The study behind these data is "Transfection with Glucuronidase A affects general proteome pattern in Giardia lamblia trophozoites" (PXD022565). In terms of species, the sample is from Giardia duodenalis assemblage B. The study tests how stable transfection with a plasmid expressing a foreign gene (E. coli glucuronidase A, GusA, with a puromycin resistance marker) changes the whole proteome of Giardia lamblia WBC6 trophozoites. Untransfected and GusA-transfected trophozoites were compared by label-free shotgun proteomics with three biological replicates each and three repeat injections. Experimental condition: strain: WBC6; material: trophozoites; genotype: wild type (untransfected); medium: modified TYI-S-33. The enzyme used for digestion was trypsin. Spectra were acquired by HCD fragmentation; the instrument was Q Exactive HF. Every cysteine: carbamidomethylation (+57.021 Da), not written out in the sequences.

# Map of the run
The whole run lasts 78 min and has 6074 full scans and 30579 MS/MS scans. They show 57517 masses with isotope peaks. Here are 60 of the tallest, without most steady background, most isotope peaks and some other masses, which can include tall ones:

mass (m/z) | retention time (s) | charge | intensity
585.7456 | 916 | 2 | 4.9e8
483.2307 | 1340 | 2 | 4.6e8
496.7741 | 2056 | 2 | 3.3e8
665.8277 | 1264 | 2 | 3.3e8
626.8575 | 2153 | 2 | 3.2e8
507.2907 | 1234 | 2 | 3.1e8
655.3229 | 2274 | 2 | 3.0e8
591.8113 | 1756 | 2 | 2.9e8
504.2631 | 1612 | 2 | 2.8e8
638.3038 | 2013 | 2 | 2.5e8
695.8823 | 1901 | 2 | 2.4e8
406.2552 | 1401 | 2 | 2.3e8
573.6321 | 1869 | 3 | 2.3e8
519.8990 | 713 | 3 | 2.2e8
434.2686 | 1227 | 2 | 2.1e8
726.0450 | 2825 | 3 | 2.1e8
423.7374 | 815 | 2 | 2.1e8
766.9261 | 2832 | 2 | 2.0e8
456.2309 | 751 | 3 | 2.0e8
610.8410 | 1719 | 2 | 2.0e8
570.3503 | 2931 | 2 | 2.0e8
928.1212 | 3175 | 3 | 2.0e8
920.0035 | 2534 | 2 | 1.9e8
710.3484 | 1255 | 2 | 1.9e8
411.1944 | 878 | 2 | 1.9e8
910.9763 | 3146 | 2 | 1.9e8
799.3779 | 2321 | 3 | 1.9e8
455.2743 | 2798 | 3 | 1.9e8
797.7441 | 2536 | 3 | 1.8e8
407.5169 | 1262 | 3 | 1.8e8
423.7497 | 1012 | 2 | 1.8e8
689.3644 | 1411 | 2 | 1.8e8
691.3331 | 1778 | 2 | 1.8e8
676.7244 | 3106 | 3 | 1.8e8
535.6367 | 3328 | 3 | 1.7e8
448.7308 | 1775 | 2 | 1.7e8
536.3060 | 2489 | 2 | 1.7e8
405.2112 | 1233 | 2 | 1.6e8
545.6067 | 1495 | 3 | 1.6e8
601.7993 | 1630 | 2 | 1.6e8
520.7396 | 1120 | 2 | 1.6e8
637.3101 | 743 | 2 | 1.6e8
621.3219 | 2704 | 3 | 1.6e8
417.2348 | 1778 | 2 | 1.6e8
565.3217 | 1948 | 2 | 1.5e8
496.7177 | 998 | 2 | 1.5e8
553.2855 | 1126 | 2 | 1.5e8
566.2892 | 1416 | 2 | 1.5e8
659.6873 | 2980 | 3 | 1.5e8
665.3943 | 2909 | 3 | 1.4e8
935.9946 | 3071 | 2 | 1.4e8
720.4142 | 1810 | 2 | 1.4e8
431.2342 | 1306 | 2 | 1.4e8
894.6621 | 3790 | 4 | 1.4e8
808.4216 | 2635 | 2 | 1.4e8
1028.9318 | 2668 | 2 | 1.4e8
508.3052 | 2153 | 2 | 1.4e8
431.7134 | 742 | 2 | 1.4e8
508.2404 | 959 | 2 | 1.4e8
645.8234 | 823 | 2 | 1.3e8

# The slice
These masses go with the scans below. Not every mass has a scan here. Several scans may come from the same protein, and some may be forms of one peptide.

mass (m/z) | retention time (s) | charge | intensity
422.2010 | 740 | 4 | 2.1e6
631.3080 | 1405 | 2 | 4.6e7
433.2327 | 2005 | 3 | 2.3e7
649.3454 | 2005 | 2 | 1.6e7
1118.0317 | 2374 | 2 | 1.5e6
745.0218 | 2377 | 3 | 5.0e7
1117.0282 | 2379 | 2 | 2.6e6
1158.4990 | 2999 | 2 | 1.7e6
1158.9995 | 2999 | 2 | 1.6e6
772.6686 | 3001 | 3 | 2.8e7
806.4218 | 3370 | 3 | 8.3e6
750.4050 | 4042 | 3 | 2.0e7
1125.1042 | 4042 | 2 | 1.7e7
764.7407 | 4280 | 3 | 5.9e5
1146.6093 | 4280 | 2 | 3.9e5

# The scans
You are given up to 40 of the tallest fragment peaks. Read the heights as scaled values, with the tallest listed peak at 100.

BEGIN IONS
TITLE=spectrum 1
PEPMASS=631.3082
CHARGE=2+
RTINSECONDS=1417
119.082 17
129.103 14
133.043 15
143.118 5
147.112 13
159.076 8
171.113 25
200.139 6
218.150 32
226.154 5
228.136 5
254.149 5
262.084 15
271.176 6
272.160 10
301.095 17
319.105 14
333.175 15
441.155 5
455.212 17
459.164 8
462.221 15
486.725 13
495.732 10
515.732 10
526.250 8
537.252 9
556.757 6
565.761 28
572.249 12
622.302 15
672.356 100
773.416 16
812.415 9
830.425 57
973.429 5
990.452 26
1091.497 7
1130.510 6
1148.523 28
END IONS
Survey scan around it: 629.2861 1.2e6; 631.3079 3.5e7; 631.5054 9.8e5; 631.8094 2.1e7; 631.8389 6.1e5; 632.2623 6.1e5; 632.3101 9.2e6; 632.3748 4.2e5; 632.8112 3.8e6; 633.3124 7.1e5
Proposed peptides: {"IGTCGTPLEDAK": "99%"}
Identified fragments: 147.112 y1+, 218.150 y2+, 333.175 y3+, 462.221 y4+, 672.356 y6+, 830.425 y8+, 990.452 y9+, 495.732 y9++, 1091.497 y10+, 1148.523 y11+, 171.113 b2+, 272.160 b3+, 129.103 y1-H2O+, 200.139 y2-H2O+, 812.415 y8-H2O+, 973.429 y9-NH3+, 486.725 y9-H2O++, 537.252 y10-H2O++, 1130.510 y11-H2O+, 565.761 y11-H2O++, 254.149 b3-H2O+, 572.249 b6-H2O+, 143.118 a2+, 622.302 precursor-H2O++, 159.076 int(GT), 262.084 int(TC), 301.095 int(GTC-H2O), 319.105 int(GTC), 455.212 int(PLED), 526.250 int(PLEDA), 133.043 imm. C(cam)

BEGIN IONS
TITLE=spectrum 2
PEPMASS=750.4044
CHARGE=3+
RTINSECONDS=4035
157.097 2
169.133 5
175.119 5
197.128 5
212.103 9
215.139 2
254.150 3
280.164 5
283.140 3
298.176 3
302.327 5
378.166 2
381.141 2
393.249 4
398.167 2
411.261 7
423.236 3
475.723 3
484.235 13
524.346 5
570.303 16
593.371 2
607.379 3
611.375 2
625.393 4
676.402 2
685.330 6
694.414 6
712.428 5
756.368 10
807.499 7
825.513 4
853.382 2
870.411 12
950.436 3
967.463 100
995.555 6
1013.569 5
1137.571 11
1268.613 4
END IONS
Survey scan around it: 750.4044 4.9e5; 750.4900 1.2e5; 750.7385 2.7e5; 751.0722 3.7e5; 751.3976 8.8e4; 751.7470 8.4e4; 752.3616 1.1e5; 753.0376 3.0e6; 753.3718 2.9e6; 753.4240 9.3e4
Proposed peptides: {"GVPVTIITSLMGIPNADFTFR": "99%"}
Identified fragments: 175.119 y1+, 423.236 y3+, 570.303 y4+, 685.330 y5+, 756.368 y6+, 870.411 y7+, 967.463 y8+, 484.235 y8++, 1137.571 y10+, 1268.613 y11+, 157.097 b2+, 254.150 b3+, 853.382 y7-NH3+, 950.436 y8-NH3+, 475.723 y8-NH3++, 169.133 int(VP-CO), 197.128 int(VP), 212.103 int(PN), 215.139 int(TI), 280.164 int(PVT-H2O), 283.140 int(PNA), 298.176 int(PVT), 398.167 int(PNAD), 411.261 int(PVTI), 524.346 int(PVTII), 625.393 int(PVTIIT)

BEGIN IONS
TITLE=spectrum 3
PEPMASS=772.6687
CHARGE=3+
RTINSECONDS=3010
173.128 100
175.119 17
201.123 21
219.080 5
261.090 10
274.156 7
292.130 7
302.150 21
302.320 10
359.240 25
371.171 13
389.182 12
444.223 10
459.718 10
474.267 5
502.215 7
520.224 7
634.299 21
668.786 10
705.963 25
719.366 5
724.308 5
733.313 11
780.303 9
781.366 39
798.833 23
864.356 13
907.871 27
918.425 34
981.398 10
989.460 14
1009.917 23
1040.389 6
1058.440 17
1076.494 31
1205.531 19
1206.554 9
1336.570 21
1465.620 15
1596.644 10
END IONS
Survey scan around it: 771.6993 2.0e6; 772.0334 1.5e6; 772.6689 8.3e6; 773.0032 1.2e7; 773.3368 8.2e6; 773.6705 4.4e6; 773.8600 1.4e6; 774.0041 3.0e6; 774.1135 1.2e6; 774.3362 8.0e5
Proposed peptides: {"TVPGFSMMEMESAHFCDLAR": "99%"}
Identified fragments: 175.119 y1+, 359.240 y3+, 474.267 y4+, 634.299 y5+, 781.366 y6+, 918.425 y7+, 459.718 y7++, 989.460 y8+, 1076.494 y9+, 1205.531 y10+, 1336.570 y11+, 668.786 y11++, 1465.620 y12+, 733.313 y12++, 798.833 y13++, 864.356 y14++, 907.871 y15++, 981.398 y16++, 1009.917 y17++, 1058.440 y18++, 705.963 y18+++, 201.123 b2+, 724.308 y12-H2O++, 173.128 a2+, 219.080 int(SM), 261.090 int(ME), 292.130 int(GFS), 302.150 int(PGF), 389.182 int(PGFS), 520.224 int(PGFSM)

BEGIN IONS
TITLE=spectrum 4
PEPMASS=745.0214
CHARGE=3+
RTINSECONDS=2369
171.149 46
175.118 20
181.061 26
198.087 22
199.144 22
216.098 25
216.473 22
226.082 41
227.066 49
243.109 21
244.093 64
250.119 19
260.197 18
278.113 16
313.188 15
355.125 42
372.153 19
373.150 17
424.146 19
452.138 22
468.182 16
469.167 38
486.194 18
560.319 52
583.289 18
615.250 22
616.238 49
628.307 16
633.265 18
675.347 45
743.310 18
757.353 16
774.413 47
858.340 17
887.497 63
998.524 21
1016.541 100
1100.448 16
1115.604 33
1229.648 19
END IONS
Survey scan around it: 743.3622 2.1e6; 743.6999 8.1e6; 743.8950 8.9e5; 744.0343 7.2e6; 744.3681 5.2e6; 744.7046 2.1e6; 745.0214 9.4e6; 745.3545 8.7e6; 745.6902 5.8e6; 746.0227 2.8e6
Proposed peptides: {"QDQNFQDQNVELVDHYIK": "99%"}
Identified fragments: 260.197 y2+, 560.319 y4+, 675.347 y5+, 774.413 y6+, 887.497 y7+, 1016.541 y8+, 1115.604 y9+, 1229.648 y10+, 244.093 b2+, 372.153 b3+, 486.194 b4+, 633.265 b5+, 998.524 y8-H2O+, 226.082 b2-H2O+, 227.066 b2-NH3+, 355.125 b3-NH3+, 468.182 b4-H2O+, 469.167 b4-NH3+, 615.250 b5-H2O+, 616.238 b5-NH3+, 743.310 b6-H2O+, 858.340 b7-H2O+, 1100.448 b9-H2O+, 216.098 a2+, 243.109 int(QN)

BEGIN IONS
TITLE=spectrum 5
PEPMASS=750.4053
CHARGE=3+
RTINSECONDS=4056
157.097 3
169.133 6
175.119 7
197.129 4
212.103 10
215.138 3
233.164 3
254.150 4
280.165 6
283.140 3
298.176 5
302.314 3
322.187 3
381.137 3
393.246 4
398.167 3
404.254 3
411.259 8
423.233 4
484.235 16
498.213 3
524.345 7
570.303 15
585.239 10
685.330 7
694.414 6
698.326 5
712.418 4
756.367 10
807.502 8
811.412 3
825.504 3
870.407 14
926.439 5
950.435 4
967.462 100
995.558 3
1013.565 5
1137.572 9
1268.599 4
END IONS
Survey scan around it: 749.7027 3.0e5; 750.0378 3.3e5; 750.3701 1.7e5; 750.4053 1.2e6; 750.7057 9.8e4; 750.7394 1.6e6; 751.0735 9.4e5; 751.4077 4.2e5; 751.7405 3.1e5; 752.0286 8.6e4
Same precursor as scan 2 and at about the same time. Shared peaks include that scan's y4+, y5+, y6+, y7+, y8+, y8++, y10+ and y11+.
Proposed peptides: {"GVPVTIITSLMGIPNADFTFR": "99%"}
Identified fragments: 175.119 y1+, 322.187 y2+, 423.233 y3+, 570.303 y4+, 685.330 y5+, 756.367 y6+, 870.407 y7+, 967.462 y8+, 484.235 y8++, 1137.572 y10+, 1268.599 y11+, 157.097 b2+, 254.150 b3+, 950.435 y8-NH3+, 169.133 int(VP-CO), 197.129 int(VP), 212.103 int(PN), 215.138 int(TI), 280.165 int(PVT-H2O), 283.140 int(PNA), 298.176 int(PVT), 398.167 int(PNAD), 411.259 int(PVTI), 524.345 int(PVTII)

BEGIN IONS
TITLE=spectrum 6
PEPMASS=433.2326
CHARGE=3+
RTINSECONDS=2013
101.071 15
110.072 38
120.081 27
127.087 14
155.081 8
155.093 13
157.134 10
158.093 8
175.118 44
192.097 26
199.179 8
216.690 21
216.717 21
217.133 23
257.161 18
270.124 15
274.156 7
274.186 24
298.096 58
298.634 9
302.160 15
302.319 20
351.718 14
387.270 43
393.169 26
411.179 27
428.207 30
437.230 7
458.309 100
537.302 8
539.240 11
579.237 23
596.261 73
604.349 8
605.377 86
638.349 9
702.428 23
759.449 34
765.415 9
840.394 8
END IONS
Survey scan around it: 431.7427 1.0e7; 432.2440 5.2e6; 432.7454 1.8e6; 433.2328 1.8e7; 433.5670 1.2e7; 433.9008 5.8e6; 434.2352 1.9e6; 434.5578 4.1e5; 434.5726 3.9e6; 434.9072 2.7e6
Proposed peptides: {"HCIQGPFAIVR": "99%"}
Identified fragments: 175.118 y1+, 274.186 y2+, 387.270 y3+, 458.309 y4+, 605.377 y5+, 702.428 y6+, 351.718 y6++, 759.449 y7+, 298.096 b2+, 411.179 b3+, 539.240 b4+, 270.124 b4++, 596.261 b5+, 298.634 b5++, 158.093 y1-NH3+, 257.161 y2-NH3+, 393.169 b3-H2O+, 579.237 b5-NH3+, 127.087 int(GP-CO), 155.081 int(GP), 101.071 imm. Q, 110.072 imm. H, 120.081 imm. F

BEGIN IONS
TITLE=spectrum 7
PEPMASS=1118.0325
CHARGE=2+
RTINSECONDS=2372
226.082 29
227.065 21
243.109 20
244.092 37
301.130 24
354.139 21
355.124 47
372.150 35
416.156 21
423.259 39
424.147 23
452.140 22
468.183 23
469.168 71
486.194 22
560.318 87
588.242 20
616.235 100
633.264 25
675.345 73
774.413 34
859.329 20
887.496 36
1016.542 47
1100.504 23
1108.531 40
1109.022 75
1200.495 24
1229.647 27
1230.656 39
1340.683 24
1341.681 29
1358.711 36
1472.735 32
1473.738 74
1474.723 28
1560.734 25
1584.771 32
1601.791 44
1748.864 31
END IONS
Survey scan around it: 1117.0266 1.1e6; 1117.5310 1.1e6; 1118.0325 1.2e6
Proposed peptides: {"QDQNFQDQNVELVDHYIK picked at isotope +2": "70%", "QDQNFQDQ[+0.9840]NVELVDHYIK picked at isotope +1": "20%", "QDQNFQ[+0.9840]DQNVELVDHYIK picked at isotope +1": "5%"}
Identified fragments (top candidate): 423.259 y3+, 560.318 y4+, 675.345 y5+, 774.413 y6+, 887.496 y7+, 1016.542 y8+, 1229.647 y10+, 1472.735 y12+, 244.092 b2+, 372.150 b3+, 486.194 b4+, 633.264 b5+, 1340.683 y11-NH3+, 226.082 b2-H2O+, 227.065 b2-NH3+, 354.139 b3-H2O+, 355.124 b3-NH3+, 468.183 b4-H2O+, 469.168 b4-NH3+, 616.235 b5-NH3+, 1200.495 b10-NH3+, 243.109 int(QN), 301.130 int(HY), 416.156 int(DHY), 1230.656 y10+ 13C, 1341.681 y11-NH3+ 13C, 1473.738 y12+ 13C

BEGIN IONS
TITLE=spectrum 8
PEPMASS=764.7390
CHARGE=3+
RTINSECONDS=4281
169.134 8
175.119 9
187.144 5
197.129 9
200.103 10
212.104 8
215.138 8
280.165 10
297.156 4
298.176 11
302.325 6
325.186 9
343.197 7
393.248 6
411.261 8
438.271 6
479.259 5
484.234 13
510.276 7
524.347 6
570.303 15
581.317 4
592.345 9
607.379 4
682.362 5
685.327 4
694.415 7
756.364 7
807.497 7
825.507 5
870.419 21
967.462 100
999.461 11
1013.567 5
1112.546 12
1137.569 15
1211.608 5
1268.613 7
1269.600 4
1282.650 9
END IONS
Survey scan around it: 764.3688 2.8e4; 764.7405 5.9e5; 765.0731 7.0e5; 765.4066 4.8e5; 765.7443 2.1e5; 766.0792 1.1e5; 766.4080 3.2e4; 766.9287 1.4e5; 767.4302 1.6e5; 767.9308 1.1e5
Compared with scan 5, this peptide measures about 43.00 Da heavier. Recurring here: scan 5's y1+, y4+, y5+, y6+, y8+, y8++, y10+ and y11+. Moved by the same mass: scan 5's b2+ to 200.103, b3+ to 297.156.
Proposed peptides: {"[+43.0058]-GVPVTIITSLMGIPNADFTFR": "85%"}
Identified fragments: 175.119 y1+, 570.303 y4+, 685.327 y5+, 756.364 y6+, 967.462 y8+, 484.234 y8++, 1137.569 y10+, 1268.613 y11+, 200.103 b2+, 297.156 b3+, 479.259 b5-H2O+, 592.345 b6-H2O+, 169.134 int(VP-CO), 187.144 int(TI-CO), 197.129 int(VP), 212.104 int(PN), 215.138 int(TI), 280.165 int(PVT-H2O), 298.176 int(PVT), 325.186 int(IPN), 411.261 int(PVTI), 524.347 int(PVTII)

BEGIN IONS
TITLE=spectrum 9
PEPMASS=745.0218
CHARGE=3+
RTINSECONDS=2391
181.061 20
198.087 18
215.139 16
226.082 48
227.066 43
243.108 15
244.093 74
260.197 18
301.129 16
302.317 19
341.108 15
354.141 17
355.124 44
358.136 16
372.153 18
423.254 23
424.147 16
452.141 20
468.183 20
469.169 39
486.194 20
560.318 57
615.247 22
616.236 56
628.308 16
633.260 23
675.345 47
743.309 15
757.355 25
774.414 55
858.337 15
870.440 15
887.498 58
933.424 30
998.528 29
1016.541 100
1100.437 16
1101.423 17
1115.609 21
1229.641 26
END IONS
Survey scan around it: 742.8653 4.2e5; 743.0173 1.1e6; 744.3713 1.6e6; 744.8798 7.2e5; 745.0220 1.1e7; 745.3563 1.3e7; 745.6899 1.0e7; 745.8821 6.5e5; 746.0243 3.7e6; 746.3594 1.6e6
Same precursor as scan 4 and at about the same time. The peaks in common include scan 4's y2+, y4+, y5+, y6+, y7+, y8+, y9+ and y10+.
Proposed peptides: {"QDQNFQDQNVELVDHYIK": "99%"}
Identified fragments: 260.197 y2+, 560.318 y4+, 675.345 y5+, 774.414 y6+, 887.498 y7+, 1016.541 y8+, 1115.609 y9+, 1229.641 y10+, 244.093 b2+, 372.153 b3+, 486.194 b4+, 633.260 b5+, 998.528 y8-H2O+, 226.082 b2-H2O+, 227.066 b2-NH3+, 354.141 b3-H2O+, 355.124 b3-NH3+, 468.183 b4-H2O+, 469.169 b4-NH3+, 615.247 b5-H2O+, 616.236 b5-NH3+, 743.309 b6-H2O+, 858.337 b7-H2O+, 1100.437 b9-H2O+, 1101.423 b9-NH3+, 243.108 int(QN), 301.129 int(HY), 358.136 int(DQN)

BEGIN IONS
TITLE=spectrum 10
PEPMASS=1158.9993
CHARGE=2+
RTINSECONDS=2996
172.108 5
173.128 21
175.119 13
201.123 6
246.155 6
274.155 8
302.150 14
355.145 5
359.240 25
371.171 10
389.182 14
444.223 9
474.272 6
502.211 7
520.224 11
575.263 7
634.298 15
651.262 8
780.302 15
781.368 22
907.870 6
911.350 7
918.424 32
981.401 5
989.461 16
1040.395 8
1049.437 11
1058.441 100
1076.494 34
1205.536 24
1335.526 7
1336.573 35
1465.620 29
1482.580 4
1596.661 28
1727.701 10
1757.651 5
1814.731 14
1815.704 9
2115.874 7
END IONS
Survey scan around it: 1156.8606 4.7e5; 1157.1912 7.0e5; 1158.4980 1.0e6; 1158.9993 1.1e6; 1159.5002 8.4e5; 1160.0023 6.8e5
Proposed peptides: {"TVPGFSMMEMESAHFCDLAR picked at isotope +1": "99%"}
Identified fragments: 175.119 y1+, 246.155 y2+, 359.240 y3+, 634.298 y5+, 781.368 y6+, 918.424 y7+, 989.461 y8+, 1076.494 y9+, 1205.536 y10+, 1336.573 y11+, 1465.620 y12+, 1596.661 y13+, 1727.701 y14+, 1814.731 y15+, 907.870 y15++, 981.401 y16++, 2115.874 y18+, 1058.441 y18++, 201.123 b2+, 1049.437 y18-H2O++, 173.128 a2+, 302.150 int(PGF), 389.182 int(PGFS), 520.224 int(PGFSM), 651.262 int(PGFSMM)

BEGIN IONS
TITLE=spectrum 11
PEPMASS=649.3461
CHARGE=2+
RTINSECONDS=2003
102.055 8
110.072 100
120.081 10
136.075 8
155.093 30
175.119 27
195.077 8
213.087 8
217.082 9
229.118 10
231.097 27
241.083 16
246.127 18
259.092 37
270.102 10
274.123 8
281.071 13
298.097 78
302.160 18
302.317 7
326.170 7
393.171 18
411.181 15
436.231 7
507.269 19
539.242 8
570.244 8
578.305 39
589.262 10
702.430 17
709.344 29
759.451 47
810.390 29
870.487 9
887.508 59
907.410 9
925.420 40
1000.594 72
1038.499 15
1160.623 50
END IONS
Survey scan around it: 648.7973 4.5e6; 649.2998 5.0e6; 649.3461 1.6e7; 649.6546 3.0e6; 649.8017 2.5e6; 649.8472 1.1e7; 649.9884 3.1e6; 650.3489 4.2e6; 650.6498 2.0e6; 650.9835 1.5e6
The same neutral mass as scan 6, in a different charge state and at about the same time. Shared peaks include scan 6's b2+, b3+, b4+, y1+, y6+ and y7+.
Proposed peptides: {"HCIQGPFAIVR": "99%"}
Identified fragments: 175.119 y1+, 702.430 y6+, 759.451 y7+, 887.508 y8+, 1000.594 y9+, 1160.623 y10+, 298.097 b2+, 411.181 b3+, 539.242 b4+, 870.487 y8-NH3+, 393.171 b3-H2O+, 270.102 a2+, 246.127 int(CI-CO), 274.123 int(CI), 110.072 imm. H, 120.081 imm. F
Probable co-eluting peptide: EEIDTMAANFR, charge 2, m/z 648.80; its peaks: 259.092 b2+, 436.231 y3+, 507.269 y4+, 578.305 y5+, 709.344 y6+, 810.390 y7+, 925.420 y8+, 1038.499 y9+

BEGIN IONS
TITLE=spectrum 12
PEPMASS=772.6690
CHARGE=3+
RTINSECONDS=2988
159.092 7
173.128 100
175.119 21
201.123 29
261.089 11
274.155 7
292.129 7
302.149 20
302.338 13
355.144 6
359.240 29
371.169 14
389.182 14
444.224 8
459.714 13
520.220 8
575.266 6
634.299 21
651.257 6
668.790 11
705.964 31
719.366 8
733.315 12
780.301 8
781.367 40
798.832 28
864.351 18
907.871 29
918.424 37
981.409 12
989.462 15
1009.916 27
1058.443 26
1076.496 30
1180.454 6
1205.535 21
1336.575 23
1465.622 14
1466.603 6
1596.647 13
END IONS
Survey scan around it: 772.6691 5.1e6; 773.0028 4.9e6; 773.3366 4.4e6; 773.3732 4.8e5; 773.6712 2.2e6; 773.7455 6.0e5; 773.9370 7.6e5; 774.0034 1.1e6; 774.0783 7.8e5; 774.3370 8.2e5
The same precursor as scan 3 and at about the same time. The peaks in common include scan 3's y12++, y13++, y14++, y15++, y16++, y17++, y18++ and y18+++.
Proposed peptides: {"TVPGFSMMEMESAHFCDLAR": "99%"}
Identified fragments: 175.119 y1+, 359.240 y3+, 634.299 y5+, 781.367 y6+, 918.424 y7+, 459.714 y7++, 989.462 y8+, 1076.496 y9+, 1205.535 y10+, 1336.575 y11+, 668.790 y11++, 1465.622 y12+, 733.315 y12++, 1596.647 y13+, 798.832 y13++, 864.351 y14++, 907.871 y15++, 981.409 y16++, 1009.916 y17++, 1058.443 y18++, 705.964 y18+++, 201.123 b2+, 173.128 a2+, 261.089 int(ME), 292.129 int(GFS), 302.149 int(PGF), 389.182 int(PGFS), 520.220 int(PGFSM)

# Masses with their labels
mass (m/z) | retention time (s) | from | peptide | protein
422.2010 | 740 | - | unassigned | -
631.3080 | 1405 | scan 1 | IGTCGTPLEDAK | Uridine phosphorylase/ UPL-1 (A0A132NY51)
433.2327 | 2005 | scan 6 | HCIQGPFAIVR | Uridine phosphorylase/ UPL-1 (A0A132NY51)
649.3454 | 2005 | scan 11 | HCIQGPFAIVR | Uridine phosphorylase/ UPL-1 (A0A132NY51)
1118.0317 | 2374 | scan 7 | QDQNFQDQNVELVDHYIK picked at isotope +2 (uncertain) | Uridine phosphorylase/ UPL-1 (A0A132NY51)
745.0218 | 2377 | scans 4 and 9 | QDQNFQDQNVELVDHYIK | Uridine phosphorylase/ UPL-1 (A0A132NY51)
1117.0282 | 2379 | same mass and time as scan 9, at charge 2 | QDQNFQDQNVELVDHYIK | Uridine phosphorylase/ UPL-1 (A0A132NY51)
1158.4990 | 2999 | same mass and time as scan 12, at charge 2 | TVPGFSMMEMESAHFCDLAR | Uridine phosphorylase/ UPL-1 (A0A132NY51)
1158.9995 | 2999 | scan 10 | TVPGFSMMEMESAHFCDLAR picked at isotope +1 | Uridine phosphorylase/ UPL-1 (A0A132NY51)
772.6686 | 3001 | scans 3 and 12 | TVPGFSMMEMESAHFCDLAR | Uridine phosphorylase/ UPL-1 (A0A132NY51)
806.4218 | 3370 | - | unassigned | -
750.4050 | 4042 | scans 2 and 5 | GVPVTIITSLMGIPNADFTFR | Uridine phosphorylase/ UPL-1 (A0A132NY51)
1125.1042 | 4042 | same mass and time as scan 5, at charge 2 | GVPVTIITSLMGIPNADFTFR | Uridine phosphorylase/ UPL-1 (A0A132NY51)
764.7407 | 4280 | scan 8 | [+43.0058]-GVPVTIITSLMGIPNADFTFR | Uridine phosphorylase/ UPL-1 (A0A132NY51)
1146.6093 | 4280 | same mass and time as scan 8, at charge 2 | [+43.0058]-GVPVTIITSLMGIPNADFTFR | Uridine phosphorylase/ UPL-1 (A0A132NY51)

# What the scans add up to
- Scans 1, 2, 3, 4, 5, 6, 7, 8, 9, 10, 11 and 12: 5 peptides of Uridine phosphorylase/ UPL-1 (QR46_0968, A0A132NY51). These scans cover residues 75-95, 99-121 and 198-235 of its 318 residues.